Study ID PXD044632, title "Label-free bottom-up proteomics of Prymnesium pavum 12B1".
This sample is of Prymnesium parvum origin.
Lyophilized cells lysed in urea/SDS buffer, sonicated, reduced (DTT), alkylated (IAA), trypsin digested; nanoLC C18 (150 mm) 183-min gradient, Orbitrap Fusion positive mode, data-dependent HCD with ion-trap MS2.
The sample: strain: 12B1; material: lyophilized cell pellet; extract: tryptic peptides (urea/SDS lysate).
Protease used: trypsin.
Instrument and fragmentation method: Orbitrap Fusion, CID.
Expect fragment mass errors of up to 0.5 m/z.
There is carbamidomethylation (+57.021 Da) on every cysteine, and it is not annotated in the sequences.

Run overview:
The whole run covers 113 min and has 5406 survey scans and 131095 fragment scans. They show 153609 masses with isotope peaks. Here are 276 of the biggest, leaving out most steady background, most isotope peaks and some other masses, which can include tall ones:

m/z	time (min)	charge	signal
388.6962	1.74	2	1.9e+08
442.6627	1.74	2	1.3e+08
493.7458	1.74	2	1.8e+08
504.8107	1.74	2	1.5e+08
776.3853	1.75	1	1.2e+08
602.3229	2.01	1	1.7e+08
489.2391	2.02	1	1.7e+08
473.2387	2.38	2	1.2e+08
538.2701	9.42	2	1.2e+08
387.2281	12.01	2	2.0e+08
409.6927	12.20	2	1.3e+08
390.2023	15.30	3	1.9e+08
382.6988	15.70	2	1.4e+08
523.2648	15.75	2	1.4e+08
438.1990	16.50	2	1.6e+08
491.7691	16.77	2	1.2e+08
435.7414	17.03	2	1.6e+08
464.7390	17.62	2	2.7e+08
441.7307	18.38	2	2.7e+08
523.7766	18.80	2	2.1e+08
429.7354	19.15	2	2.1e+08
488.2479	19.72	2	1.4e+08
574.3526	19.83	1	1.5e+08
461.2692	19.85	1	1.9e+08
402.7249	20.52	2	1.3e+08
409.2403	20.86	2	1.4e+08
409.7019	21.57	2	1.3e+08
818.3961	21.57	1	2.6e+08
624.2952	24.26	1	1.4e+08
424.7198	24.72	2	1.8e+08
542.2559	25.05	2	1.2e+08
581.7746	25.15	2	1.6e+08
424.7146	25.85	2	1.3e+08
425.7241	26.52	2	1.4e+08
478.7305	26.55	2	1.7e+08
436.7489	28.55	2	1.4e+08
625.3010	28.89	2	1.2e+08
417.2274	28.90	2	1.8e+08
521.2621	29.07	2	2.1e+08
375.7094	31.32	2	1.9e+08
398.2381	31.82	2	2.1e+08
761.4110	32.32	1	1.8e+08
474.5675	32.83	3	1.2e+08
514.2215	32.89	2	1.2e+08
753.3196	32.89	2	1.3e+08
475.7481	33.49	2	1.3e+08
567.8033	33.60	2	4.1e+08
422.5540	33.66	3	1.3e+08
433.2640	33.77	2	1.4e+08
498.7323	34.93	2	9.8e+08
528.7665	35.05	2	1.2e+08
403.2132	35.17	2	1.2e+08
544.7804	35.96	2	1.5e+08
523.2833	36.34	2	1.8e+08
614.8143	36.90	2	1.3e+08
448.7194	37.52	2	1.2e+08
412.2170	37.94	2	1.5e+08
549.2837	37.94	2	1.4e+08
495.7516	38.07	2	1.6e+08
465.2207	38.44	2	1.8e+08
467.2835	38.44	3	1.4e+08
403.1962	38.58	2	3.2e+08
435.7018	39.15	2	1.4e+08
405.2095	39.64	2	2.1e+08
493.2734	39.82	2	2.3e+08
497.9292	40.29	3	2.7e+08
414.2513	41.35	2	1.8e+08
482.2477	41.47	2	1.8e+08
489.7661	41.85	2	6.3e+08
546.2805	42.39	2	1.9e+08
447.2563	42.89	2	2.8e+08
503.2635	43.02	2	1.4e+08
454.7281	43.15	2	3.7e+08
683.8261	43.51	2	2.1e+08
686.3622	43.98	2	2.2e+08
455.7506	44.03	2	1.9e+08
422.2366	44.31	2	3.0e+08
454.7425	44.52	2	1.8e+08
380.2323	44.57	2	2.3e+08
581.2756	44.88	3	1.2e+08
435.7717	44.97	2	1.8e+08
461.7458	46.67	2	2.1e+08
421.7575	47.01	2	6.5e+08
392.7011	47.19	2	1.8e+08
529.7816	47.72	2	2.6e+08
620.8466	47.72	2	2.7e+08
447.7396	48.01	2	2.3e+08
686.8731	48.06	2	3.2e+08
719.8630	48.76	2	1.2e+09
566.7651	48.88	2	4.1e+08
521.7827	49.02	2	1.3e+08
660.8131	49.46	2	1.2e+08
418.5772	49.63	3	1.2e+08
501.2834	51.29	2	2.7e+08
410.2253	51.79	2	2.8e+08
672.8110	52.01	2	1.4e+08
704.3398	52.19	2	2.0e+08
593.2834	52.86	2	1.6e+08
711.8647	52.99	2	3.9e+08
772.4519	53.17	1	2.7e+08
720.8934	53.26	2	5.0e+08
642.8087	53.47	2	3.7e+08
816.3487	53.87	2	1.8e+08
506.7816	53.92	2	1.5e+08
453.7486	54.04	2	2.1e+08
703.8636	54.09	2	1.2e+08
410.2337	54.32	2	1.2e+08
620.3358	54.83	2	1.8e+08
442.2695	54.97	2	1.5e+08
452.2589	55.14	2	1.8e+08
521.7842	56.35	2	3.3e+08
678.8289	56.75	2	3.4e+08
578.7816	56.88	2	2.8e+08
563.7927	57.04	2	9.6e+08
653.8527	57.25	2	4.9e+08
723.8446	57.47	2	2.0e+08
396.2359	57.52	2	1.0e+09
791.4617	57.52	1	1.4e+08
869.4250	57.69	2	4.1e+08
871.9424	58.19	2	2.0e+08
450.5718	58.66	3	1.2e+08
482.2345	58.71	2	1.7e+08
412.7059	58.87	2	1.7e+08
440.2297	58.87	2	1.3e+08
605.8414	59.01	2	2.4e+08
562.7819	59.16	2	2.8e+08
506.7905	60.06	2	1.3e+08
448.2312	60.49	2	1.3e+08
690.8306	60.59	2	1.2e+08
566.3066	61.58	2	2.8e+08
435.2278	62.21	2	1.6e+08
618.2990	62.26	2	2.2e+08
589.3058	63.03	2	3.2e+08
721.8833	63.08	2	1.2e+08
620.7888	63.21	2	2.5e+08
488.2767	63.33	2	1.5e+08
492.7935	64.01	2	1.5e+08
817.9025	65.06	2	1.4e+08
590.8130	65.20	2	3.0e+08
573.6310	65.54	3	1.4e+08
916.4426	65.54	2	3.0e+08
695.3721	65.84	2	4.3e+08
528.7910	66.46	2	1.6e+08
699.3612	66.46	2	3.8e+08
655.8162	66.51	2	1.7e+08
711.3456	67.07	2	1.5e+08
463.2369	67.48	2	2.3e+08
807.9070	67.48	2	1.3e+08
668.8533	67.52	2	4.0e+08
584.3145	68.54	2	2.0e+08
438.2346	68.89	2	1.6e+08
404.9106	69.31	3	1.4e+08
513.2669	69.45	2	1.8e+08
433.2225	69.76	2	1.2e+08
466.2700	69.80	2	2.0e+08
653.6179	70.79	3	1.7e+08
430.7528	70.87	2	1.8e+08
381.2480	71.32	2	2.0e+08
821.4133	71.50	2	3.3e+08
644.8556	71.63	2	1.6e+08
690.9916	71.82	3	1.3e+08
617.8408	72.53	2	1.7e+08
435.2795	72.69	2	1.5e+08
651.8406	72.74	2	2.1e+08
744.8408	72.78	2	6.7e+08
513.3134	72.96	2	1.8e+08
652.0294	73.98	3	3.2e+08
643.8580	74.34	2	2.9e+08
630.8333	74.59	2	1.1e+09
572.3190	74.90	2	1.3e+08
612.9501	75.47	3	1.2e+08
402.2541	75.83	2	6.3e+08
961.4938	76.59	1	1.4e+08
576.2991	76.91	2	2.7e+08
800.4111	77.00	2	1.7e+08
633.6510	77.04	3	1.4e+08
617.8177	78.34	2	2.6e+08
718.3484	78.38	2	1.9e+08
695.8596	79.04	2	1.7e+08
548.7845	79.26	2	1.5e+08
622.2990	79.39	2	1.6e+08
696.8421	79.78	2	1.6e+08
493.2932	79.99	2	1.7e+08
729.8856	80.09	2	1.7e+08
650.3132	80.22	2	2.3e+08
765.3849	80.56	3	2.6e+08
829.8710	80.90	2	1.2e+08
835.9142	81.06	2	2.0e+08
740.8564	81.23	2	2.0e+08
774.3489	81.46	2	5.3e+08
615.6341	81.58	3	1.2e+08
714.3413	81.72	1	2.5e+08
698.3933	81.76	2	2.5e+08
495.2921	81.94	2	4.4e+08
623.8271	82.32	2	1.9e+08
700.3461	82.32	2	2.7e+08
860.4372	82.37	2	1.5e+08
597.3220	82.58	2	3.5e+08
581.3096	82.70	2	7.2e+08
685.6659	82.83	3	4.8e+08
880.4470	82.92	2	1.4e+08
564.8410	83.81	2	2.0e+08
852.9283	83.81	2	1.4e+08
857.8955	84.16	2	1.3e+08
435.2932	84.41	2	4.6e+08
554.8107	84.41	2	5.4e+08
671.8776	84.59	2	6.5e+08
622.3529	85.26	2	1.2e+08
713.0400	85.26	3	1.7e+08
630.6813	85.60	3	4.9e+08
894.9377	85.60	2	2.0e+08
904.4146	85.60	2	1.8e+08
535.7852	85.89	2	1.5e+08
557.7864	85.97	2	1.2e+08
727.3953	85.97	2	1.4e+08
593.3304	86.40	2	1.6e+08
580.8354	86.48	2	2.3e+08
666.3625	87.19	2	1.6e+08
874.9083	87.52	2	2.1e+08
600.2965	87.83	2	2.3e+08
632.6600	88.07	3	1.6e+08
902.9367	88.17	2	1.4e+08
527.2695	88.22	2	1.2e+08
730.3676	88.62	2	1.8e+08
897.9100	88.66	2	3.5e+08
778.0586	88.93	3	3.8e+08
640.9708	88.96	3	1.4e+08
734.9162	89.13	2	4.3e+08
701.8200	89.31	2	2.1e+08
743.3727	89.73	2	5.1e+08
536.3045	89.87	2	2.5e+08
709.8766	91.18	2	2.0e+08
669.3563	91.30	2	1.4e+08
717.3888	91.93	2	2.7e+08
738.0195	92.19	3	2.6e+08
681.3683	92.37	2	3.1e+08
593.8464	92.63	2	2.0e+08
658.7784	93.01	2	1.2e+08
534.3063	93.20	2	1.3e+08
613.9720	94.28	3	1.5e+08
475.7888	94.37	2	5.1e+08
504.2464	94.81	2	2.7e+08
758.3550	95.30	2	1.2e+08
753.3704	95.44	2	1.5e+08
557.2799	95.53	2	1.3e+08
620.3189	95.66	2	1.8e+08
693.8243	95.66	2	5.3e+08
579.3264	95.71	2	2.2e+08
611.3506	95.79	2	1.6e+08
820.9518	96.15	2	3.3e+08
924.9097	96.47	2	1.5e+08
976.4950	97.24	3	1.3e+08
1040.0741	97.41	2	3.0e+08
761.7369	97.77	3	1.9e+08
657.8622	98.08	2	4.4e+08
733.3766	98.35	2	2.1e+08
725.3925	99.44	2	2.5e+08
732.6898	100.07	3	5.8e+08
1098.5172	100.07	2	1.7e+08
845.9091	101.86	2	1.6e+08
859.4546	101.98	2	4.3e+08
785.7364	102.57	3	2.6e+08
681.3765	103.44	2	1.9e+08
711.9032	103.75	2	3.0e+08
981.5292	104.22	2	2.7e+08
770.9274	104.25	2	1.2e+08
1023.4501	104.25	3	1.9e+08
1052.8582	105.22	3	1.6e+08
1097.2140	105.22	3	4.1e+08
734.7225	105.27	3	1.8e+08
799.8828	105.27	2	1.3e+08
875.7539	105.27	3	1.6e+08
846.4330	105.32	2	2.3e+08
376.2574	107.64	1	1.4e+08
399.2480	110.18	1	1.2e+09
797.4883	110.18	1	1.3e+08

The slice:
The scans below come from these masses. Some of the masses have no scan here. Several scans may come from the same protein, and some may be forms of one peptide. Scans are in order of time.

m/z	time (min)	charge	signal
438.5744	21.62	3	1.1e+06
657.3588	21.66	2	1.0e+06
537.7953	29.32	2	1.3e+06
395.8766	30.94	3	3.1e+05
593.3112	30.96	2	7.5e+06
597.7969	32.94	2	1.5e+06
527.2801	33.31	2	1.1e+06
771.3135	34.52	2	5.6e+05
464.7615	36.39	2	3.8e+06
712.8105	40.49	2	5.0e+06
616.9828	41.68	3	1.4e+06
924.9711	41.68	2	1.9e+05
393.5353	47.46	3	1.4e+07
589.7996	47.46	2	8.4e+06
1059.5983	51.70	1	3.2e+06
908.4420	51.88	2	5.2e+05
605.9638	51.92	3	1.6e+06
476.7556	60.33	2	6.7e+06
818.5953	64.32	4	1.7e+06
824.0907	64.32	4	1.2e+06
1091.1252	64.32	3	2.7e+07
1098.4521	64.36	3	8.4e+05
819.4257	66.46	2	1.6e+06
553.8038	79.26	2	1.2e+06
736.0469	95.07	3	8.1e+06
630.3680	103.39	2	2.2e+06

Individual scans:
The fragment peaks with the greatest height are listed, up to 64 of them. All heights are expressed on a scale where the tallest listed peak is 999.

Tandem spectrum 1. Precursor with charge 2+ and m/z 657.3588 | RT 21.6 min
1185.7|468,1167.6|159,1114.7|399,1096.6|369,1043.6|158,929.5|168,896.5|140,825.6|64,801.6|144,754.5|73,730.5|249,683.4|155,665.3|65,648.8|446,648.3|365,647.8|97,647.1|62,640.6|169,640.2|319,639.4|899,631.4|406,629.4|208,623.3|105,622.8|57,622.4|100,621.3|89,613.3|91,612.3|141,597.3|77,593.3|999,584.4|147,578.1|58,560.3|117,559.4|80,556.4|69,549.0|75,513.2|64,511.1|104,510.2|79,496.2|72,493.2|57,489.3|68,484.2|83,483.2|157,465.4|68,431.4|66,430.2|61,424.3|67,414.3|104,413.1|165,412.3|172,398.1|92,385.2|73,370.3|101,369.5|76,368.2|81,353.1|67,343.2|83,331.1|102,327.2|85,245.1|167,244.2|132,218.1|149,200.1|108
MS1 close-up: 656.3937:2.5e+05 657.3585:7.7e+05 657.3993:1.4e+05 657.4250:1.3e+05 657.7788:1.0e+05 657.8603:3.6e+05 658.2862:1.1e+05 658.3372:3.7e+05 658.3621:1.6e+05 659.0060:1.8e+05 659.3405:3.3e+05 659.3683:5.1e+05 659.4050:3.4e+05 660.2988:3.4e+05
Peak identities: 218.1 is y2 +AK; 489.3 is y5 +AAE; 560.3 is y6 +A; 631.4 is y7 +A; 730.5 is y8 +V; 801.6 is y9 +A; 929.5 is y10 +Q; 465.4 is y10^2; 1043.6 is y11 +N; 1114.7 is y12 +A; 1185.7 is y13 +A; 593.3 is y13^2; 200.1 is b2 +KA; 385.2 is b4 +AN; 584.4 is b6 +QA; 683.4 is b7 +V; 754.5 is b8 +A; 825.6 is b9 +A; 896.5 is b10 +A; 1096.6 is b12 +AE; 1167.6 is b13 +A; 368.2 is b4-17; 496.2 is b5-17; 665.3 is b7-18; 556.4 is a6; 648.8 is parent-18^2
Best candidate: KAANQAVAAAAEAK (almost certain, 99%)
Protein: Eukaryotic translation initiation factor 3 subunit C (AB1Y20_020245, A0AB34JWN6)

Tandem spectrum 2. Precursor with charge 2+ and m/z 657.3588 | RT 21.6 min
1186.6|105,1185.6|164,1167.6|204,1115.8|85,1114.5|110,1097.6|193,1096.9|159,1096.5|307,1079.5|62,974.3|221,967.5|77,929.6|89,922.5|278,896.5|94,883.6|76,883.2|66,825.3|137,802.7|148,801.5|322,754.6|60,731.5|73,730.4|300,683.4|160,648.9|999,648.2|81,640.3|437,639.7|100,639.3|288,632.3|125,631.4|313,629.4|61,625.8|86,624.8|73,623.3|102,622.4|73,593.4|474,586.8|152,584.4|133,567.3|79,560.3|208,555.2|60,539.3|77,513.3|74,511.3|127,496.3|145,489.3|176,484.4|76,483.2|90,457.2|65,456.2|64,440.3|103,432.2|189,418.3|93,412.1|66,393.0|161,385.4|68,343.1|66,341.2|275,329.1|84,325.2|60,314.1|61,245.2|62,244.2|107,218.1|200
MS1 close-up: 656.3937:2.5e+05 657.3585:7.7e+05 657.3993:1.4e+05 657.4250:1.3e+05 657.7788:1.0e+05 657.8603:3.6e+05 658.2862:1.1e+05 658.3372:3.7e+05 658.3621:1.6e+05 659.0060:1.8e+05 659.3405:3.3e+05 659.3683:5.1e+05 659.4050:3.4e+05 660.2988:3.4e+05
Same precursor as scan 1 and at about the same time. Recurring here: that scan's y6, y7, y8, y9, y10, y12, y13 and y13^2.
Peak identities: 218.1 is y2 +AK; 418.3 is y4 +AE; 489.3 is y5 +A; 560.3 is y6 +A; 631.4 is y7 +A; 730.4 is y8 +V; 801.5 is y9 +A; 929.6 is y10 +Q; 1114.5 is y12 +AN; 1185.6 is y13 +A; 593.4 is y13^2; 513.3 is b5; 584.4 is b6 +A; 683.4 is b7 +V; 754.6 is b8 +A; 825.3 is b9 +A; 896.5 is b10 +A; 967.5 is b11 +A; 1096.5 is b12 +E; 1167.6 is b13 +A; 329.1 is y3-18; 496.3 is b5-17; 567.3 is b6-17; 1079.5 is b12-17; 648.2 is parent-18^2; 632.3 is y7 M+1; 731.5 is y8 M+1; 802.7 is y9 M+1; 1186.6 is y13 M+1
Best candidate: KAANQAVAAAAEAK (almost certain, 99%)
Protein: Eukaryotic translation initiation factor 3 subunit C (AB1Y20_020245, A0AB34JWN6)

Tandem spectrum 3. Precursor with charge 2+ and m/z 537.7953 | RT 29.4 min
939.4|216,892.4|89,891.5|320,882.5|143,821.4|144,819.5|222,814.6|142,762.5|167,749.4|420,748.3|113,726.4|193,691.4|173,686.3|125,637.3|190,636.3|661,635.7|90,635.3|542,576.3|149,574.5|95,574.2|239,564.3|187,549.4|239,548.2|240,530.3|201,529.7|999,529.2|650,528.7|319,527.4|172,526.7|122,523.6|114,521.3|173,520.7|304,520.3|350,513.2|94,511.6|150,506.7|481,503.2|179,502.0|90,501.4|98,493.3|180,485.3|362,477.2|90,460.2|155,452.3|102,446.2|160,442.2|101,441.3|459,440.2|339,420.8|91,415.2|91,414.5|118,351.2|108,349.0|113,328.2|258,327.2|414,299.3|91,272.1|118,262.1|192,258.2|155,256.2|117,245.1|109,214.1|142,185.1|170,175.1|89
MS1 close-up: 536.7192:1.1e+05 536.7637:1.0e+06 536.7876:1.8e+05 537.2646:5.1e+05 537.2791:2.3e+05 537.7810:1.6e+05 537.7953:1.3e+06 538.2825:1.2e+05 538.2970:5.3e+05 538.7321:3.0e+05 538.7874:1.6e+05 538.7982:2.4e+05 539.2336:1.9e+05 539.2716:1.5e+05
Peak identities: 175.1 is y1 +R; 262.1 is y2 +S; 349.0 is y3 +S; 477.2 is y4 +Q; 548.2 is y5 +A; 635.3 is y6 +S; 748.3 is y7 +I; 819.5 is y8 +A; 185.1 is b2 +IA; 256.2 is b3 +A; 327.2 is b4 +A; 440.2 is b5 +I; 527.4 is b6 +S; 726.4 is b8 +AQ; 245.1 is y2-17; 460.2 is y4-17; 882.5 is b10-18; 299.3 is a4; 528.7 is parent-18^2
Best candidate: IAAAISAQSSR (almost certain, 99%)
Protein: AAA+ ATPase domain-containing protein (AB1Y20_002245, A0AB34JAK7)

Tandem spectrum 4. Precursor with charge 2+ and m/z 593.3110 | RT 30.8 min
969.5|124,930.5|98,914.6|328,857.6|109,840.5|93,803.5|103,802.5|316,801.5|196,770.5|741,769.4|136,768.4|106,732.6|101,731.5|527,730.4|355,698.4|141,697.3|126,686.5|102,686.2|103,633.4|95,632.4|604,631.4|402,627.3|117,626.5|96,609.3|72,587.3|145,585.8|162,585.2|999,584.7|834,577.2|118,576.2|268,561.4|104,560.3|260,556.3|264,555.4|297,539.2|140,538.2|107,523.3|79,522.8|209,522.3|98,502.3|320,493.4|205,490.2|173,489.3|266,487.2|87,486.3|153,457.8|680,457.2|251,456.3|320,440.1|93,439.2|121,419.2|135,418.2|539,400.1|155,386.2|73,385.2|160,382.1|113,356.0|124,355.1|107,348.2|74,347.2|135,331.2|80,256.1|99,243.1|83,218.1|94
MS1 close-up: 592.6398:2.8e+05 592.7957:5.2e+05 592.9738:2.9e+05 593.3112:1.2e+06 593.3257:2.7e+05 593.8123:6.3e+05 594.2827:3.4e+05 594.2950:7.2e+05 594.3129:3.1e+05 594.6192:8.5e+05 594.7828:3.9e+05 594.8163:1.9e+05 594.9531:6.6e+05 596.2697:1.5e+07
Relative to scan 1, the neutral mass is about 128.10 Da lighter. Shared peaks include that scan's y2, y5, y6, y7, y8 and y9. Moved by the same mass: scan 1's b6 to 456.3 (b5 here), b7 to 555.4 (b6 here), b8 to 626.5 (b7 here), b9 to 697.3 (b8 here), b10 to 768.4 (b9 here).
Peak identities: 218.1 is y2 +AK; 347.2 is y3 +E; 418.2 is y4 +A; 489.3 is y5 +A; 560.3 is y6 +A; 631.4 is y7 +A; 730.4 is y8 +V; 801.5 is y9 +A; 522.3 is y11^2 +NQ; 385.2 is b4; 456.3 is b5 +A; 555.4 is b6 +V; 626.5 is b7 +A; 697.3 is b8 +A; 768.4 is b9 +A; 439.2 is b5-17; 609.3 is b7-17; 584.7 is parent-18^2; 419.2 is y4 M+1; 561.4 is y6 M+1
Best candidate: AANQAVAAAAEAK (almost certain, 99%)
Protein: Eukaryotic translation initiation factor 3 subunit C (AB1Y20_020245, A0AB34JWN6)

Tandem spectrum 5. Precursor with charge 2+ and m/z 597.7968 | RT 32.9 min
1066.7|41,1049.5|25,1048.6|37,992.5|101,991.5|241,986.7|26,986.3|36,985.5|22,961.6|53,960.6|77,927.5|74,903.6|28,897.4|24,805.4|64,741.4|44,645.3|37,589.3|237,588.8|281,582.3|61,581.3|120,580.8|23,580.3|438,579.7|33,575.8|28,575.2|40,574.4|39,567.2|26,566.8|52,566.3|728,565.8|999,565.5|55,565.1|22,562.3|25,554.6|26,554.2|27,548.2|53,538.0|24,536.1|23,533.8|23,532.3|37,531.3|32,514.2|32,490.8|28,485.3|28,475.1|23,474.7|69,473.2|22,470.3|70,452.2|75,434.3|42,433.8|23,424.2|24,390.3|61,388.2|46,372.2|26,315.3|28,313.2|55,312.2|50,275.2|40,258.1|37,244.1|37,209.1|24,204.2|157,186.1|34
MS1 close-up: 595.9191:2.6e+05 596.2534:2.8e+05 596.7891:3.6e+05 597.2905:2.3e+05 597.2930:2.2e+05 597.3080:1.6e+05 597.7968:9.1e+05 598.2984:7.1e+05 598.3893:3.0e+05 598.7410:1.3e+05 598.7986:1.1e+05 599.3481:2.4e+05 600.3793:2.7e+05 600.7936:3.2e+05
Peak identities: 204.2 is y2 +GK; 390.3 is y4 +GE; 903.6 is y8; 960.6 is y9 +G; 805.4 is b7; 991.5 is b9 +GE; 1048.6 is b10 +G; 186.1 is y2-18; 315.3 is y3-18; 372.2 is y4-18; 485.3 is y5-18; 588.8 is parent-18^2; 961.6 is y9 M+1; 992.5 is b9 M+1; 1049.5 is b10 M+1
Best candidate: SM[Oxidation]GFRPLGEGK (almost certain, 99%)
Protein: Uncharacterized protein (AB1Y20_017136, A0AB34IBT8)

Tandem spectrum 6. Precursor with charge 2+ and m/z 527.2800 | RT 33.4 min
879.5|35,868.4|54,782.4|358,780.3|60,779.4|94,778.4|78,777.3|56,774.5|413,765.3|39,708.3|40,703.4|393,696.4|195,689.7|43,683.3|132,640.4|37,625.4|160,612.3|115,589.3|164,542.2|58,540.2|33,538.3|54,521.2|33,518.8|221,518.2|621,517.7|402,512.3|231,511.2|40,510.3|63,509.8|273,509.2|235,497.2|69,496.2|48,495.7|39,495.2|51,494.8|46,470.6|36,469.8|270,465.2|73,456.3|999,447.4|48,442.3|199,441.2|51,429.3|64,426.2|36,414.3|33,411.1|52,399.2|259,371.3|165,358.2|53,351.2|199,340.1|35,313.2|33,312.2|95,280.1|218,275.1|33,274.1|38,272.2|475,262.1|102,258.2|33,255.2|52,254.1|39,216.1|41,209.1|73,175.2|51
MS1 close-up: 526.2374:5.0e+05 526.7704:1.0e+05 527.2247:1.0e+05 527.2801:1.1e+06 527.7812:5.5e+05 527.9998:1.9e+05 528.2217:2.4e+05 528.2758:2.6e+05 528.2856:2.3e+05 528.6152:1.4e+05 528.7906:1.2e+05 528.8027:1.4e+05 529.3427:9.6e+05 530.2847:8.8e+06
Peak identities: 175.2 is y1 +R; 272.2 is y2 +P; 371.3 is y3 +V; 442.3 is y4 +A; 589.3 is y5 +F; 703.4 is y6 +N; 774.5 is y7 +A; 456.3 is y8^2 +H; 280.1 is b3 +AAH; 351.2 is b4 +A; 465.2 is b5 +N; 612.3 is b6 +F; 683.3 is b7 +A; 782.4 is b8 +V; 879.5 is b9 +P; 255.2 is y2-17; 262.1 is b3-18; 765.3 is b8-17; 518.2 is parent-18^2
Best candidate: AAHANFAVPR (almost certain, 99%)
Protein: Eukaryotic translation initiation factor 3 subunit C (AB1Y20_020245, A0AB34JWN6)

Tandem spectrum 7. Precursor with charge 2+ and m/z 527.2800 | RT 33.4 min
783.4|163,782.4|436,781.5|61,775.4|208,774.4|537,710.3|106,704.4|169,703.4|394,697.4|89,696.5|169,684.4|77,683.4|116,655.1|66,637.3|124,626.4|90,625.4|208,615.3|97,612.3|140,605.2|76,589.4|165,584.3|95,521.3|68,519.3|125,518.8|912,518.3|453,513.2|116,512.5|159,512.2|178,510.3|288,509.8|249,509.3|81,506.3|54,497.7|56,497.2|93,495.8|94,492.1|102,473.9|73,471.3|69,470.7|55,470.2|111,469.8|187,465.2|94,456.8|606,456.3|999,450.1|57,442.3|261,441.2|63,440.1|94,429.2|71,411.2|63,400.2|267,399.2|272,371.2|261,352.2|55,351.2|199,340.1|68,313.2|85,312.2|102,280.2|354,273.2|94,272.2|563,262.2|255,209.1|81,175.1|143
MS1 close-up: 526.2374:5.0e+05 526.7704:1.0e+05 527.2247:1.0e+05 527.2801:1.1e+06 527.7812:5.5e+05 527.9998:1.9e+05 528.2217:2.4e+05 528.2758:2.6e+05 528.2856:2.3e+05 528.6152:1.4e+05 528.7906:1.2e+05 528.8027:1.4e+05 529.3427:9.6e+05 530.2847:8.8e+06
The same precursor as scan 6 and at about the same time. Shared peaks include that scan's y1, y2, y3, y4, y5, y6, y7 and y8^2.
Peak identities: 175.1 is y1 +R; 272.2 is y2 +P; 371.2 is y3 +V; 442.3 is y4 +A; 589.4 is y5 +F; 703.4 is y6 +N; 774.4 is y7 +A; 456.3 is y8^2 +H; 280.2 is b3 +AAH; 351.2 is b4 +A; 465.2 is b5 +N; 612.3 is b6 +F; 683.4 is b7 +A; 782.4 is b8 +V; 262.2 is b3-18; 584.3 is a6; 518.8 is parent-18^2; 704.4 is y6 M+1; 775.4 is y7 M+1; 783.4 is b8 M+1
Best candidate: AAHANFAVPR (almost certain, 99%)
Protein: Eukaryotic translation initiation factor 3 subunit C (AB1Y20_020245, A0AB34JWN6)

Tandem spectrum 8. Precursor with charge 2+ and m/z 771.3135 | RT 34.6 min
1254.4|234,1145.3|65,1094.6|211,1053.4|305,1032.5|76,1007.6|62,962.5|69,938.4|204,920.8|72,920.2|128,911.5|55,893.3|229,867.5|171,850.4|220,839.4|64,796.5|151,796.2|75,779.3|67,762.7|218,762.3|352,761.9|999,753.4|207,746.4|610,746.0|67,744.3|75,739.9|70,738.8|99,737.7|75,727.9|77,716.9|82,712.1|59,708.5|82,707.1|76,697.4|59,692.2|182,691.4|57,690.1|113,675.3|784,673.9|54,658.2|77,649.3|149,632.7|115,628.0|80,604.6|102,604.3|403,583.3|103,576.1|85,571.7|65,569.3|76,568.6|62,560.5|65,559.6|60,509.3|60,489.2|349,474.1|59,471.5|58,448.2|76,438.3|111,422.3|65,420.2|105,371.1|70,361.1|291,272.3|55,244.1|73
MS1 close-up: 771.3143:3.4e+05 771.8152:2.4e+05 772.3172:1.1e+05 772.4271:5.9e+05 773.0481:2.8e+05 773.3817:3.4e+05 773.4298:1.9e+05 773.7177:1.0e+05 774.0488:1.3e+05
Peak identities: 361.1 is y3 +GER; 489.2 is y4 +Q; 604.3 is y5 +D; 675.3 is y6 +A; 746.4 is y7 +A; 893.3 is y8 +F; 1007.6 is y9 +N; 1094.6 is y10 +S; 1254.4 is y11 +C; 628.0 is y11^2; 692.2 is y12^2 +E; 727.9 is y13^2 +A; 448.2 is b4; 649.3 is b6 +SN; 938.4 is b9 +FAA; 1053.4 is b10 +D; 658.2 is y6-17; 438.3 is y8-18^2; 779.3 is b7-17; 850.4 is b8-17; 420.2 is a4; 839.4 is a8; 761.9 is parent-18^2
Best candidate: SAECSNFAADQGER (almost certain, 99%)
Protein: Uncharacterized protein (AB1Y20_017136, A0AB34IBT8)

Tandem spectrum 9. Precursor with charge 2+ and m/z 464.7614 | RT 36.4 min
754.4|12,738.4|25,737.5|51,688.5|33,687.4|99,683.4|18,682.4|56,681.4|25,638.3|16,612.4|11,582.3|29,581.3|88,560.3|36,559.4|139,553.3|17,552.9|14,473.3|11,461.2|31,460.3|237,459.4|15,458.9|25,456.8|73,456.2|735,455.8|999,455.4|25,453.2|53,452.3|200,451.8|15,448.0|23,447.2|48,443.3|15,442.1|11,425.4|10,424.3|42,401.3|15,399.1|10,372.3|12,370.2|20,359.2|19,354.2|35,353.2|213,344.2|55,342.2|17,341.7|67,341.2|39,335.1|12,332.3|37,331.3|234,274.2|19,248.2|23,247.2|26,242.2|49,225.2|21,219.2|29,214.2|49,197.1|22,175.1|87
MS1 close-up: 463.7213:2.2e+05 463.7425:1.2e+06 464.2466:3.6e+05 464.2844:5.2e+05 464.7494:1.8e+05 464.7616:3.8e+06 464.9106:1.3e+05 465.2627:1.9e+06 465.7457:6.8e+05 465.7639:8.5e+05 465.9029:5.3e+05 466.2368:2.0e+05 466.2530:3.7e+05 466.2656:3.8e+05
Peak identities: 175.1 is y1 +R; 331.3 is y3 +GV; 460.3 is y4 +E; 559.4 is y5 +V; 687.4 is y6 +Q; 344.2 is y6^2; 242.2 is b2 +QI; 370.2 is b3 +Q; 225.2 is b2-17; 353.2 is b3-17; 452.3 is b4-17; 581.3 is b5-17; 737.5 is b7-17; 214.2 is a2; 455.8 is parent-18^2; 354.2 is b3-17 M+1; 453.2 is b4-17 M+1; 461.2 is y4 M+1; 560.3 is y5 M+1; 582.3 is b5-17 M+1; 688.5 is y6 M+1; 738.4 is b7-17 M+1
Best candidate: QIQVEGVR (almost certain, 99%)
Protein: Eukaryotic translation initiation factor 3 subunit C (AB1Y20_020245, A0AB34JWN6)

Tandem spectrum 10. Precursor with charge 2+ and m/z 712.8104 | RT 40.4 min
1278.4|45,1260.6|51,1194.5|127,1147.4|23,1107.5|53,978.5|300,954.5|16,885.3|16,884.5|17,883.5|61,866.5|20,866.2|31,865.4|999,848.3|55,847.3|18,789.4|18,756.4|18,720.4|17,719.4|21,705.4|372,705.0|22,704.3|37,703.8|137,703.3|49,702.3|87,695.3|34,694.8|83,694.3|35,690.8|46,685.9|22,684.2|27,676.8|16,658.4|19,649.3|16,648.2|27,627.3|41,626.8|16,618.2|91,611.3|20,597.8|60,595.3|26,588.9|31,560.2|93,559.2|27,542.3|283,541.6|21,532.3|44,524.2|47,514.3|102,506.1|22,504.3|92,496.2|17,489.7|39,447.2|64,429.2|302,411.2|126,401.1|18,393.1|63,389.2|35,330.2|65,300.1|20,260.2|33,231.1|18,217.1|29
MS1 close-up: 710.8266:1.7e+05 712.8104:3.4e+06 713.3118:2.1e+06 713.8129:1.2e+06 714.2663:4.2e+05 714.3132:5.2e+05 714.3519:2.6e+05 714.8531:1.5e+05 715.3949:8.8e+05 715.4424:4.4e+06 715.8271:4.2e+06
Peak identities: 260.2 is y2 +LK; 389.2 is y3 +E; 504.3 is y4 +D; 618.2 is y5 +N; 705.4 is y6 +S; 865.4 is y7 +C; 978.5 is y8 +I; 489.7 is y8^2; 1107.5 is y9 +E; 1194.5 is y10 +S; 597.8 is y10^2; 231.1 is b2 +ET; 447.2 is b4 +SE; 560.2 is b5 +I; 1278.4 is b11; 848.3 is y7-17; 300.1 is b3-18; 429.2 is b4-18; 542.3 is b5-18; 702.3 is b6-18; 1147.4 is b10-18; 1260.6 is b11-18; 532.3 is a5; 703.8 is parent-18^2; 703.3 is b6-18 M+1
Best candidate: ETSEICSNDELK (almost certain, 99%)
Protein: Uncharacterized protein (AB1Y20_022302, A0AB34JJ75)

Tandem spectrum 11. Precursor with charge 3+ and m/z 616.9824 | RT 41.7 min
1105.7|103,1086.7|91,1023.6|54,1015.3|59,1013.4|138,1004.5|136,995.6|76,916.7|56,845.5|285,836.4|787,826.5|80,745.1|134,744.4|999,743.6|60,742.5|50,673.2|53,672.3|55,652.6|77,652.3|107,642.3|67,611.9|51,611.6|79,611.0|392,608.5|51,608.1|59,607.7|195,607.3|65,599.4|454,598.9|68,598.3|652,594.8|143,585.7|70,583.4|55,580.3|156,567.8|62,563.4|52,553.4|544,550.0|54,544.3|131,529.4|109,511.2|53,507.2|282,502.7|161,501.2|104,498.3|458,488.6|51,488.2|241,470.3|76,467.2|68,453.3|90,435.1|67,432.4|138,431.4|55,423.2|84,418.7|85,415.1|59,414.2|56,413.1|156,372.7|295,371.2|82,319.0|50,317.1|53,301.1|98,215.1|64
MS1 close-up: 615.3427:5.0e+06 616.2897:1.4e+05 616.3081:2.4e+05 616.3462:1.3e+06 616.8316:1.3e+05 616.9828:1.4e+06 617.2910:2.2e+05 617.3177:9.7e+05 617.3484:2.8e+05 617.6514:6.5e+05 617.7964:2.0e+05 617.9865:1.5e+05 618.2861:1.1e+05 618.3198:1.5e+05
Peak identities: 744.4 is y7; 372.7 is y7^2; 845.5 is y8 +T; 423.2 is y8^2; 916.7 is y9 +A; 1013.4 is y10 +P; 507.2 is y10^2; 607.3 is b6; 836.4 is b9 +SAA; 418.7 is b9^2; 467.2 is b10^2 +P; 1004.5 is b11 +A; 502.7 is b11^2; 1105.7 is b12 +T; 553.4 is b12^2; 498.3 is y10-18^2; 544.3 is b12-18^2; 371.2 is a4; 611.0 is parent-18^3
Best candidate: VGEIHASAAPATPVQDSAK (highly likely, 90%)
Protein: AAA+ ATPase domain-containing protein (AB1Y20_002245, A0AB34JAK7)

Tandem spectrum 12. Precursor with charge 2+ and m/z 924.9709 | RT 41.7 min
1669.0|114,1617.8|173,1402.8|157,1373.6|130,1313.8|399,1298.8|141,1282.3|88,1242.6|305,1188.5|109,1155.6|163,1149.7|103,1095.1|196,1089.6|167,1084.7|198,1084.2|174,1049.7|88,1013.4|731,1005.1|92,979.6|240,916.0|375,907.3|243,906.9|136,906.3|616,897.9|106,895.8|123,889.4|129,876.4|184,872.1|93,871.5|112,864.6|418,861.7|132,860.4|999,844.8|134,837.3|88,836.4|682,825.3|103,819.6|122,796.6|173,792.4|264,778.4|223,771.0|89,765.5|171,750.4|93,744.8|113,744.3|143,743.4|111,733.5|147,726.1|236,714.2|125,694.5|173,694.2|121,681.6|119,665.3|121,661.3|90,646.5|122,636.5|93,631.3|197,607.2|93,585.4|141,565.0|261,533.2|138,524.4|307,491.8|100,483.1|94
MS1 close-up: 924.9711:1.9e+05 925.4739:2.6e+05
The same neutral mass as scan 11, at another charge and at about the same time. Shared peaks include scan 11's b6, b9, y7 and y10.
Peak identities: 744.3 is y7; 1013.4 is y10 +PAT; 1084.7 is y11 +A; 1155.6 is y12 +A; 1242.6 is y13 +S; 1313.8 is y14 +A; 726.1 is y15^2 +H; 607.2 is b6; 694.5 is b7 +S; 765.5 is b8 +A; 836.4 is b9 +A; 916.0 is parent-18^2; 837.3 is b9 M+1
Best candidate: VGEIHASAAPATPVQDSAK (highly likely, 90%)
Protein: AAA+ ATPase domain-containing protein (AB1Y20_002245, A0AB34JAK7)

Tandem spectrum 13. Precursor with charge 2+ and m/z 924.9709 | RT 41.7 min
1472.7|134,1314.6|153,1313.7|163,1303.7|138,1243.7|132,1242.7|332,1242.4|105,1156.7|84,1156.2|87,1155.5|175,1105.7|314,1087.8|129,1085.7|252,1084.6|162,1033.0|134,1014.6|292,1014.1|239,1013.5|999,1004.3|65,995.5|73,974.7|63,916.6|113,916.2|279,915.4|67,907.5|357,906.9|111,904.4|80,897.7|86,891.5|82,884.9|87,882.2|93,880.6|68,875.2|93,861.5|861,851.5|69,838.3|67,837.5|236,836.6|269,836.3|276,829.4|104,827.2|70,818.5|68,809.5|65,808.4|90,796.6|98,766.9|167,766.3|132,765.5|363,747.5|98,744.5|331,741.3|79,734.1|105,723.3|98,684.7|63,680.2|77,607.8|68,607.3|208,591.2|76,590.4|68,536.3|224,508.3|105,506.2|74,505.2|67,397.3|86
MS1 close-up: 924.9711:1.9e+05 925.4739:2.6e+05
The same precursor as scan 12 and at about the same time. Shared peaks include scan 12's b8, b9, y7, y10, y11, y12, y13 and y14.
Peak identities: 744.5 is y7; 1013.5 is y10 +PAT; 1084.6 is y11 +A; 1155.5 is y12 +A; 1242.7 is y13 +S; 1313.7 is y14 +A; 536.3 is b5; 607.3 is b6 +A; 765.5 is b8 +SA; 836.3 is b9 +A; 1004.3 is b11 +PA; 1105.7 is b12 +T; 995.5 is y10-18; 590.4 is b6-17; 747.5 is b8-18; 818.5 is b9-18; 915.4 is b10-18; 508.3 is a5; 916.2 is parent-18^2; 766.3 is b8 M+1; 1243.7 is y13 M+1; 1314.6 is y14 M+1
Best candidate: VGEIHASAAPATPVQDSAK (almost certain, 99%)
Protein: AAA+ ATPase domain-containing protein (AB1Y20_002245, A0AB34JAK7)

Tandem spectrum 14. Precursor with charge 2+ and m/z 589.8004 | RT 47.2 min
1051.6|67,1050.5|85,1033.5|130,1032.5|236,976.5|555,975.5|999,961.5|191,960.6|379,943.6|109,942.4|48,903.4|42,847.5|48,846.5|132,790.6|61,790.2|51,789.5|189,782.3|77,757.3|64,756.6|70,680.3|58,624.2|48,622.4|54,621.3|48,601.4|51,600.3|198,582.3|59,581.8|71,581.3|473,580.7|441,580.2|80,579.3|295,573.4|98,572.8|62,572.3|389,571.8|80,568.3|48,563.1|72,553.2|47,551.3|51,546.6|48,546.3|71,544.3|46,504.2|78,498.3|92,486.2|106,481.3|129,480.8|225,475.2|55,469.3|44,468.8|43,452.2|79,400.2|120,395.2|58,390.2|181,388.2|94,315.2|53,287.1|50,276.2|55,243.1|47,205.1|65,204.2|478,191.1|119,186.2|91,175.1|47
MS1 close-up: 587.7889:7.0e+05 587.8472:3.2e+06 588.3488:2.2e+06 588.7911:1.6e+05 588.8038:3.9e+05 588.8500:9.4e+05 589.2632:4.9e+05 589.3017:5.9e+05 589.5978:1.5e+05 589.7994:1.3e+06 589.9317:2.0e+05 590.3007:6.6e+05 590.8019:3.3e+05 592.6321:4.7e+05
Compared with scan 5, this peptide measures about 15.99 Da lighter. Recurring here: that scan's y2, y4 and y9. Moved by the same mass: scan 5's b7 to 789.5, b9 to 975.5, b10 to 1032.5.
Peak identities: 204.2 is y2 +GK; 390.2 is y4 +GE; 600.3 is y6 +PL; 756.6 is y7 +R; 960.6 is y9 +GF; 480.8 is y9^2; 546.3 is y10^2 +M; 276.2 is b3 +SMG; 579.3 is b5 +FR; 789.5 is b7 +PL; 846.5 is b8 +G; 975.5 is b9 +E; 1032.5 is b10 +G; 186.2 is y2-18; 315.2 is y3-18; 486.2 is y5-17; 943.6 is y9-17; 191.1 is a2; 395.2 is a4; 551.3 is a5; 581.3 is parent-18^2; 580.2 is b5 M+1; 601.4 is y6 M+1; 847.5 is b8 M+1; 961.5 is y9 M+1; 976.5 is b9 M+1; 1033.5 is b10 M+1
Best candidate: SMGFRPLGEGK (almost certain, 99%)
Protein: Uncharacterized protein (AB1Y20_017136, A0AB34IBT8)

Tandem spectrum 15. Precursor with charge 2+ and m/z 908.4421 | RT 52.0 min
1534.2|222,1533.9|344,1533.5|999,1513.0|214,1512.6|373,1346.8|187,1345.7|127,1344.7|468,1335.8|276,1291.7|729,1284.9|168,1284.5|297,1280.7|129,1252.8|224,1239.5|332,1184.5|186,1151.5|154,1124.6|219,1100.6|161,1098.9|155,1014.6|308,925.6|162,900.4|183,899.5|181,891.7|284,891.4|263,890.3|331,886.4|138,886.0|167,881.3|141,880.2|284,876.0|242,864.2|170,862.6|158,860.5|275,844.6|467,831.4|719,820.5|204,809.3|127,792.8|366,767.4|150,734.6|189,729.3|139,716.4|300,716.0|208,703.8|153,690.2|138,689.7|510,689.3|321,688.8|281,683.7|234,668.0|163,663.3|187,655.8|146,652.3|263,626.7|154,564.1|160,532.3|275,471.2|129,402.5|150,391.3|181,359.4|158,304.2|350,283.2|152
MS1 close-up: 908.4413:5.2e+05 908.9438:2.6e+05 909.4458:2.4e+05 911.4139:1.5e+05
Peak identities: 304.2 is y2 +ER; 532.3 is y4 +ID; 1124.6 is y9; 1252.8 is y10 +Q; 626.7 is y10^2; 1533.5 is y13 +PIA; 767.4 is y13^2; 831.4 is y14^2 +K; 880.2 is y15^2 +P; 283.2 is b3 +GPK; 564.1 is b6 +PIA; 1284.5 is b12; 1512.6 is b14 +ID; 1151.5 is b11-18; 899.5 is parent-18^2
Best candidate: GPKPIAQYNEADIDER (almost certain, 99%)
Protein: Eukaryotic translation initiation factor 3 subunit C (AB1Y20_020245, A0AB34JWN6)

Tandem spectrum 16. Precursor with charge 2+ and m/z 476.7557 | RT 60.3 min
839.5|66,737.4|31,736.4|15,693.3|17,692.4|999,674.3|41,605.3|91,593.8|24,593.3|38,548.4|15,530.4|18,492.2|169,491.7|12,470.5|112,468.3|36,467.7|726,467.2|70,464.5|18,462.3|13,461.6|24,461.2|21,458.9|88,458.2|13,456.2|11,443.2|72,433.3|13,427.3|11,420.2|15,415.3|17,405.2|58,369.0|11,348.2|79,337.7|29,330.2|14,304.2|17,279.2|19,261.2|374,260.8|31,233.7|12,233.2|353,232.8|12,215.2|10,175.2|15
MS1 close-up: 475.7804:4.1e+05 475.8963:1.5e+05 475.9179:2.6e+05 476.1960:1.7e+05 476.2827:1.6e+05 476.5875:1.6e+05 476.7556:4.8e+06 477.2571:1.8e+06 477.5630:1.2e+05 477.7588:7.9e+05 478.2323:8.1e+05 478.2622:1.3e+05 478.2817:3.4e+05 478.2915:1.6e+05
Peak identities: 405.2 is y3 +TER; 492.2 is y4 +S; 605.3 is y5 +L; 692.4 is y6 +S; 839.5 is y7 +F; 261.2 is b2 +IF; 348.2 is b3 +S; 461.2 is b4 +L; 548.4 is b5 +S; 674.3 is y6-18; 337.7 is y6-18^2; 443.2 is b4-18; 233.2 is a2; 467.7 is parent-18^2; 693.3 is y6 M+1
Best candidate: IFSLSTER (almost certain, 99%)
Protein: Eukaryotic translation initiation factor 3 subunit C (AB1Y20_020245, A0AB34JWN6)

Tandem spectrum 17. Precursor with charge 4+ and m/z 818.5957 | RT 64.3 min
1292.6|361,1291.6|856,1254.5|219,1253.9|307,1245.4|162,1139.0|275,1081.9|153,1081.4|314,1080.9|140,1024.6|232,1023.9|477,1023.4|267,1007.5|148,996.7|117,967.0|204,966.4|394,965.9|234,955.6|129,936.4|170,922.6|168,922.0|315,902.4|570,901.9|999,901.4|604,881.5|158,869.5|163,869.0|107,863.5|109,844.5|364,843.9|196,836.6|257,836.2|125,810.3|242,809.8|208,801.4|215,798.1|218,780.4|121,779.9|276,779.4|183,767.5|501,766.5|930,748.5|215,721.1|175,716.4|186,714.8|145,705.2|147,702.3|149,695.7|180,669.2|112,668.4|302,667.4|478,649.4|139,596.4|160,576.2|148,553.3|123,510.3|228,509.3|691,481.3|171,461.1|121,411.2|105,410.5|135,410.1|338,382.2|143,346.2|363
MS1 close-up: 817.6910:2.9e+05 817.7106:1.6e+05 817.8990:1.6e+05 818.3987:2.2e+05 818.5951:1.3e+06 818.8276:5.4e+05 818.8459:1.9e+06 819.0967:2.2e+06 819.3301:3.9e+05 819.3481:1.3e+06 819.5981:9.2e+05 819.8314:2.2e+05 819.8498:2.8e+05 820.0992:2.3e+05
Peak identities: 668.4 is y6; 714.8 is y12^2; 843.9 is y14^2 +EE; 901.4 is y15^2 +D; 966.4 is y16^2 +E; 1023.4 is y17^2 +D; 1080.9 is y18^2 +D; 1253.9 is y21^2 +DDD; 922.0 is y24^3 +SAV; 410.1 is b5; 509.3 is b6 +V; 596.4 is b7 +S; 667.4 is b8 +A; 766.5 is b9 +V; 881.5 is b10 +D; 996.7 is b11 +D; 922.6 is b18^2; 553.3 is y5-18; 649.4 is b8-18; 748.5 is b9-18; 863.5 is b10-18; 481.3 is a6; 779.4 is y13^2 or y7-18; 510.3 is b6 M+1; 669.2 is y6 M+1; 767.5 is b9 M+1
Best candidate: GPVGVVSAVDDDDDEDEEDEEEEEPQKPAK (almost certain, 99%)
Protein: Uncharacterized protein (AB1Y20_017136, A0AB34IBT8)

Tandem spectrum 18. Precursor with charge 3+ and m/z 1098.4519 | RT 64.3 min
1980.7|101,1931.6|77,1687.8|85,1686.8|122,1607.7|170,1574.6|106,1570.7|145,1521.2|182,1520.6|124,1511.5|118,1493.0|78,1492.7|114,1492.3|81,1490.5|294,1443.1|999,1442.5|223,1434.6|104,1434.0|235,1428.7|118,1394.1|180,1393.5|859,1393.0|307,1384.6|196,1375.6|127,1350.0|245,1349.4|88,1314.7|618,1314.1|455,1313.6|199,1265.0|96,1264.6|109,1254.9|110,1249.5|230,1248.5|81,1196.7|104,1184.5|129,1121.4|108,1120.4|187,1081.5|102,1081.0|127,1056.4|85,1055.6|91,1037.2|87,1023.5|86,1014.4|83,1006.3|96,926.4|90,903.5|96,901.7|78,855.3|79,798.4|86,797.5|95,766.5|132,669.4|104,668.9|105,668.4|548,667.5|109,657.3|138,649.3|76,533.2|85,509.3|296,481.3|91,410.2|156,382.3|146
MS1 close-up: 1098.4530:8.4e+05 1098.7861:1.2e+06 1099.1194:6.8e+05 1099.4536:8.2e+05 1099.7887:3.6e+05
Relative to scan 17, this peptide measures about 21.98 Da heavier. The peaks in common include that scan's b5, b6, b8, b9, y6, y15^2, y17^2 and y18^2. Shifted by that mass, divided by the ion's charge: scan 17's y21^2 to 1264.6.
Peak identities: 668.4 is y6; 797.5 is y7 +E; 926.4 is y8 +E; 1313.6 is y11 +EEE; 657.3 is y11^2; 1428.7 is y12 +D; 1686.8 is y14 +EE; 901.7 is y15^2 +D; 1023.5 is y17^2 +DE; 1081.0 is y18^2 +D; 1264.6 is y21^2 +DD[Cation:Na]D; 1314.1 is y22^2 +V; 1350.0 is y23^2 +A; 1393.0 is y24^2 +S; 1442.5 is y25^2 +V; 1492.3 is y26^2 +V; 1520.6 is y27^2 +G; 410.2 is b5; 509.3 is b6 +V; 667.5 is b8 +SA; 766.5 is b9 +V; 1248.5 is b13; 1607.7 is b16 +DED; 1980.7 is b19 +EED; 1490.5 is b27^2; 1574.6 is b29^2 +PA; 649.3 is b8-18; 382.3 is a5; 481.3 is a6; 1014.4 is y17-18^2 or y27^3; 1055.6 is y9 or b20^2; 1184.5 is b22^2 or y10; 1687.8 is y14 M+1
Best candidate: GPVGVVSAVDDDDDEDEEDEEEEEPQKPAK and a sodium ion in place of a proton (+21.982 Da), position not fixed by the fragments (highly likely, 90%)
Protein: Uncharacterized protein (AB1Y20_017136, A0AB34IBT8)

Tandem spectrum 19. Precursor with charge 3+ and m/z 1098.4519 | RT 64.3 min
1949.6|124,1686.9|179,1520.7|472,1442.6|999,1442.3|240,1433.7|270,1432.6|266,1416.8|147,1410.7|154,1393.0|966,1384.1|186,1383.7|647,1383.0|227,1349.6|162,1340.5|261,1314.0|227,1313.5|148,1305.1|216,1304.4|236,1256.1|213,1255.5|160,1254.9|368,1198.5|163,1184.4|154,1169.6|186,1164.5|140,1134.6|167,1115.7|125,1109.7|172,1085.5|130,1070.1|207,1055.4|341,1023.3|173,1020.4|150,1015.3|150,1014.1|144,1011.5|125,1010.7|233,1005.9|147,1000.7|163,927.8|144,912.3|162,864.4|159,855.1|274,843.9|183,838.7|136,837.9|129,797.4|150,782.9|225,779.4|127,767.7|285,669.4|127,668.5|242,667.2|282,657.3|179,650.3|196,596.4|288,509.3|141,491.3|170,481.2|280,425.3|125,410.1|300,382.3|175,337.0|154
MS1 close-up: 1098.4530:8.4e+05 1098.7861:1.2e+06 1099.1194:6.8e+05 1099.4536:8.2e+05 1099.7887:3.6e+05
Peak identities: 668.5 is y6; 797.4 is y7 +E; 657.3 is y11^2; 1686.9 is y14 +EED; 1023.3 is y17^2 +DED; 1349.6 is y23^2; 1393.0 is y24^2 +S; 1442.6 is y25^2 +V; 1520.7 is y27^2 +GV; 410.1 is b5; 509.3 is b6 +V; 596.4 is b7 +S; 667.2 is b8 +A; 425.3 is y4-18; 1410.7 is y12-18; 1255.5 is y21-18^2; 1340.5 is y23-18^2; 1433.7 is y25-18^2; 491.3 is b6-18; 650.3 is y6-18 or b8-17; 779.4 is y7-18 or y13^2; 1055.4 is y9 or b20^2; 1184.4 is b22^2 or y10; 1313.5 is y11 or b24^2; 669.4 is y6 M+1
Best candidate: GPVGVVSAVDDDDDEDEEDEEEEEPQKPAK plus a sodium ion in place of a proton (+21.982 Da), site not determined (about even, 40%)
Protein: Uncharacterized protein (AB1Y20_017136, A0AB34IBT8), if the peptide is right

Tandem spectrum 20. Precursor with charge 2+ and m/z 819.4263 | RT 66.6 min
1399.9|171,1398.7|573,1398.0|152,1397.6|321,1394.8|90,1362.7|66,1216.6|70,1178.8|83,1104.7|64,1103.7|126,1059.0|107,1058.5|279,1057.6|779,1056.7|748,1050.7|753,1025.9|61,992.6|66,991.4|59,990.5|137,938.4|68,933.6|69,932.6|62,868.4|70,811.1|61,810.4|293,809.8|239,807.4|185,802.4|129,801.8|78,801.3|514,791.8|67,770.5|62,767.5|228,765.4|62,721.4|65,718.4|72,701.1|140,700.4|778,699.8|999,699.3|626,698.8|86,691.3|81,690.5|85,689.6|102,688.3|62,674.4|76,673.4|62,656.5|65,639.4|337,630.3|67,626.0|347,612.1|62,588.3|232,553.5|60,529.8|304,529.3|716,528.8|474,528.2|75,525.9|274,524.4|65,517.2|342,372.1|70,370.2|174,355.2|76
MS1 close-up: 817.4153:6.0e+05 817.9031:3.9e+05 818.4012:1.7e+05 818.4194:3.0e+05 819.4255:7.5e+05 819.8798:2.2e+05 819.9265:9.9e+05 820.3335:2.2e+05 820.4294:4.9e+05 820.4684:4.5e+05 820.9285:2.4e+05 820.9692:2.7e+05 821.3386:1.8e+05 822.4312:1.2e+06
Peak identities: 639.4 is y6; 767.5 is y7 +K; 1050.7 is y10 +PSV; 525.9 is y10^2; 1397.6 is y13 +EFA; 699.8 is y13^2; 370.2 is b3 +[Gln->pyro-Glu]-QEE; 517.2 is b4 +F; 588.3 is b5 +A; 1394.8 is b13; 355.2 is y3-17; 524.4 is y5-18; 1103.7 is y11-18; 810.4 is parent-18^2
Best candidate: [Gln->pyro-Glu]-QEEFAPSVKPAVQPK (almost certain, 99%)
Protein: Eukaryotic translation initiation factor 3 subunit C (AB1Y20_020245, A0AB34JWN6)

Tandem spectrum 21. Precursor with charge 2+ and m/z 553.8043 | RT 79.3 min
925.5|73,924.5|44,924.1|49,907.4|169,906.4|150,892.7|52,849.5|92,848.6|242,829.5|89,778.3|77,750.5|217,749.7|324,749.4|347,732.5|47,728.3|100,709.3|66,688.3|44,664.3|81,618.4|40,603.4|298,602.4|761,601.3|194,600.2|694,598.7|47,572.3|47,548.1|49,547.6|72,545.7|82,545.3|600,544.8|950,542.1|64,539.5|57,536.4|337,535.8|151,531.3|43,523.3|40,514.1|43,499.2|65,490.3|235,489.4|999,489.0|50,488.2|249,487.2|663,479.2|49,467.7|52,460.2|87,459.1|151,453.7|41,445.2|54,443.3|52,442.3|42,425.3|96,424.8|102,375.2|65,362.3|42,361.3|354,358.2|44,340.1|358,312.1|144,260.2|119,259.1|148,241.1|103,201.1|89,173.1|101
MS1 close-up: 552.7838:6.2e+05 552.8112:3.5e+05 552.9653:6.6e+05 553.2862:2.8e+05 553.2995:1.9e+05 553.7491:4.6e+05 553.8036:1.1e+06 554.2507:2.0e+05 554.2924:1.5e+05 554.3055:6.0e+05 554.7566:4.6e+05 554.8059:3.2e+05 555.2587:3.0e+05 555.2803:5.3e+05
Peak identities: 361.3 is y3 +TLK; 489.4 is y4 +Q; 602.4 is y5 +L; 749.4 is y6 +F; 375.2 is y6^2; 848.6 is y7 +V; 424.8 is y7^2; 259.1 is b2 +EE; 358.2 is b3 +V; 618.4 is b5 +FL; 732.5 is y6-17; 241.1 is b2-18; 340.1 is b3-18; 487.2 is b4-18; 600.2 is b5-18; 728.3 is b6-18; 829.5 is b7-18; 544.8 is parent-18^2; 362.3 is y3 M+1; 488.2 is b4-18 M+1; 490.3 is y4 M+1; 601.3 is b5-18 M+1; 603.4 is y5 M+1; 849.5 is y7 M+1
Best candidate: EEVFLQTLK (almost certain, 99%)
Protein: Uncharacterized protein (AB1Y20_022302, A0AB34JJ75)

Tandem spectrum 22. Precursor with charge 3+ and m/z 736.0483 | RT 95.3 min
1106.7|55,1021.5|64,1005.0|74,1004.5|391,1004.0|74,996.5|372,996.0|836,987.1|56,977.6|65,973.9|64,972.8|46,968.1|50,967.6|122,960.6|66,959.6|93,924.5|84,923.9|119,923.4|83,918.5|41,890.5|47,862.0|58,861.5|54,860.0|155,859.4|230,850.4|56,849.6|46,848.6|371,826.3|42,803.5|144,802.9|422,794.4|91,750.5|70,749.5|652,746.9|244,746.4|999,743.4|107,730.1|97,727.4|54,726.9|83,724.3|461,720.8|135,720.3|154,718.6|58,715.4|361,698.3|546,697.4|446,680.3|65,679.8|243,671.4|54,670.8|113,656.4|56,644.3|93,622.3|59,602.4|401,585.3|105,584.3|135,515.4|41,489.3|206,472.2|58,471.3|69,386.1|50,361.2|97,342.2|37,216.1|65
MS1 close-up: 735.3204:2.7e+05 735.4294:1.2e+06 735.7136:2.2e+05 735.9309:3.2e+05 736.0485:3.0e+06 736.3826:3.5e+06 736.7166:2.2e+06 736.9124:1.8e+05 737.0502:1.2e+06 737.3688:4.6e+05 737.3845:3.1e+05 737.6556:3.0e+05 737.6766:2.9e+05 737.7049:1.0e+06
Against scan 21, the neutral mass is about 1099.53 Da heavier. Recurring here: scan 21's y3, y4, y5, y6 and y7. Moved by the same mass, divided by the ion's charge: that scan's y6^2 to 924.5 (y15^2 here).
Peak identities: 361.2 is y3 +TLK; 489.3 is y4 +Q; 602.4 is y5 +L; 749.5 is y6 +F; 848.6 is y7 +V; 977.6 is y8 +E; 1106.7 is y9 +E; 746.4 is y12^2 +PCK; 924.5 is y15^2 +ELL; 967.6 is y16^2 +S; 996.0 is y17^2 +G; 216.1 is b2 +NT; 715.4 is b7; 679.8 is b12^2; 923.4 is b16^2; 973.9 is b17^2 +T; 959.6 is y8-18; 987.1 is y17-18^2; 342.2 is b4-18; 670.8 is b12-18^2; 720.3 is b13-18^2; 1021.5 is b18-18^2; 584.3 is b6-18 or y5-18; 802.9 is b14^2 or y13^2; 859.4 is b15^2 or y14^2; 750.5 is y6 M+1; 849.6 is y7 M+1
Best candidate: NTGSELLPCKEEVFLQTLK (almost certain, 99%)
Protein: Uncharacterized protein (AB1Y20_022302, A0AB34JJ75)

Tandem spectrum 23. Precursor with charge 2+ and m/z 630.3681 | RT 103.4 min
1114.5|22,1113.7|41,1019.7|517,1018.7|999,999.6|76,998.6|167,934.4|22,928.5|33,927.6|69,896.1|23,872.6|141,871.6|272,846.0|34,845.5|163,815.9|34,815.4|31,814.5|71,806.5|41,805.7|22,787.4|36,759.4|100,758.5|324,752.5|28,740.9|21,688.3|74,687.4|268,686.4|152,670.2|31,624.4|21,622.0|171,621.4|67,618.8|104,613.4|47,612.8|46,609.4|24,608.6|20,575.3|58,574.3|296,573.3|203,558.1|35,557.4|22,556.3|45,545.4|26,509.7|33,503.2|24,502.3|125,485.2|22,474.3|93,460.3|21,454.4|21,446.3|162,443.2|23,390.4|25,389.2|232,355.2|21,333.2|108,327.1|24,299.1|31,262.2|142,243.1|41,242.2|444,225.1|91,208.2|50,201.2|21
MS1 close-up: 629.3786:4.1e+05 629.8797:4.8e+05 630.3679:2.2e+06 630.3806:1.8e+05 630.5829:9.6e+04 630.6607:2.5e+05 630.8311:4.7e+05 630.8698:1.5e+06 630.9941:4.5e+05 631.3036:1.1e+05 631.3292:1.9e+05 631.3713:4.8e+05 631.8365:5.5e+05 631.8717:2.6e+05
Peak identities: 262.2 is y2 +DK; 333.2 is y3 +A; 446.3 is y4 +L; 574.3 is y5 +Q; 687.4 is y6 +L; 758.5 is y7 +A; 871.6 is y8 +L; 1018.7 is y9 +F; 242.2 is b2 +LQ; 389.2 is b3 +F; 502.3 is b4 +L; 573.3 is b5 +A; 686.4 is b6 +L; 814.5 is b7 +Q; 927.6 is b8 +L; 998.6 is b9 +A; 1113.7 is b10 +D; 225.1 is b2-17; 474.3 is a4; 545.4 is a5; 621.4 is parent-18^2; 390.4 is b3 M+1; 503.2 is b4 M+1; 575.3 is y5 M+1; 688.3 is y6 M+1; 759.4 is y7 M+1; 815.4 is b7 M+1; 872.6 is y8 M+1; 928.5 is b8 M+1; 999.6 is b9 M+1; 1019.7 is y9 M+1; 1114.5 is b10 M+1
Best candidate: LQFLALQLADK (almost certain, 99%)
Protein: Eukaryotic translation initiation factor 3 subunit C (AB1Y20_020245, A0AB34JWN6)

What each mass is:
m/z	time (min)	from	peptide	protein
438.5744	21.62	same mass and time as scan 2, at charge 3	KAANQAVAAAAEAK	Eukaryotic translation initiation factor 3 subunit C (A0AB34JWN6)
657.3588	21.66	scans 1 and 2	KAANQAVAAAAEAK	Eukaryotic translation initiation factor 3 subunit C (A0AB34JWN6)
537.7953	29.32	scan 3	IAAAISAQSSR	AAA+ ATPase domain-containing protein (A0AB34JAK7)
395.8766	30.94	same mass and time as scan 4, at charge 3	AANQAVAAAAEAK	Eukaryotic translation initiation factor 3 subunit C (A0AB34JWN6)
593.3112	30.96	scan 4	AANQAVAAAAEAK	Eukaryotic translation initiation factor 3 subunit C (A0AB34JWN6)
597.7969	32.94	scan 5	SM[Oxidation]GFRPLGEGK	Uncharacterized protein (A0AB34IBT8)
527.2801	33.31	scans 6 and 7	AAHANFAVPR	Eukaryotic translation initiation factor 3 subunit C (A0AB34JWN6)
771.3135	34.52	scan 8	SAECSNFAADQGER	Uncharacterized protein (A0AB34IBT8)
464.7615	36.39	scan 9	QIQVEGVR	Eukaryotic translation initiation factor 3 subunit C (A0AB34JWN6)
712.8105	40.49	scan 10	ETSEICSNDELK	Uncharacterized protein (A0AB34JJ75)
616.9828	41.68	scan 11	VGEIHASAAPATPVQDSAK	AAA+ ATPase domain-containing protein (A0AB34JAK7)
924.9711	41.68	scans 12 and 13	VGEIHASAAPATPVQDSAK	AAA+ ATPase domain-containing protein (A0AB34JAK7)
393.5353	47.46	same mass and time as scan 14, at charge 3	SMGFRPLGEGK	Uncharacterized protein (A0AB34IBT8)
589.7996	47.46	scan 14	SMGFRPLGEGK	Uncharacterized protein (A0AB34IBT8)
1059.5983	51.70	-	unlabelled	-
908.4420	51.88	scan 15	GPKPIAQYNEADIDER	Eukaryotic translation initiation factor 3 subunit C (A0AB34JWN6)
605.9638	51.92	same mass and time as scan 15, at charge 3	GPKPIAQYNEADIDER	Eukaryotic translation initiation factor 3 subunit C (A0AB34JWN6)
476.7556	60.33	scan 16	IFSLSTER	Eukaryotic translation initiation factor 3 subunit C (A0AB34JWN6)
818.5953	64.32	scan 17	GPVGVVSAVDDDDDEDEEDEEEEEPQKPAK	Uncharacterized protein (A0AB34IBT8)
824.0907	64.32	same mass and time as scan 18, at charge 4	GPVGVVSAVDDDDDEDEEDEEEEEPQKPAK with a sodium ion in place of a proton (+21.982 Da) (unlocalised)	Uncharacterized protein (A0AB34IBT8)
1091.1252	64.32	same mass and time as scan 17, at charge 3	GPVGVVSAVDDDDDEDEEDEEEEEPQKPAK	Uncharacterized protein (A0AB34IBT8)
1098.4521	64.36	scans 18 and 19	GPVGVVSAVDDDDDEDEEDEEEEEPQKPAK with a sodium ion in place of a proton (+21.982 Da); the site is not settled	Uncharacterized protein (A0AB34IBT8)
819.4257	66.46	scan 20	[Gln->pyro-Glu]-QEEFAPSVKPAVQPK	Eukaryotic translation initiation factor 3 subunit C (A0AB34JWN6)
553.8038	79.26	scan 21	EEVFLQTLK	Uncharacterized protein (A0AB34JJ75)
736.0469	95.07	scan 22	NTGSELLPCKEEVFLQTLK	Uncharacterized protein (A0AB34JJ75)
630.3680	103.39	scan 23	LQFLALQLADK	Eukaryotic translation initiation factor 3 subunit C (A0AB34JWN6)

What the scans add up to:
- Scans 1, 2, 4, 6, 7, 9, 15, 16, 20 and 23: 8 peptides of Eukaryotic translation initiation factor 3 subunit C (AB1Y20_020245, A0AB34JWN6). These scans cover residues 230-260, 523-546, 561-568, 785-792 and 856-866 of its 985 residues.
- Scans 3, 11, 12 and 13: 2 peptides of AAA+ ATPase domain-containing protein (AB1Y20_002245, A0AB34JAK7). These scans cover residues 13-31 and 342-352 of its 411 residues.
- Scans 5, 8, 14, 17 and 18: 3 peptides of Uncharacterized protein (AB1Y20_017136, A0AB34IBT8). These scans cover residues 366-379 and 677-717 of its 720 residues. Scan 19 may belong here too.
- Scans 10, 21 and 22: 3 peptides of Uncharacterized protein (AB1Y20_022302, A0AB34JJ75). These scans cover residues 40-58 and 105-116 of its 138 residues.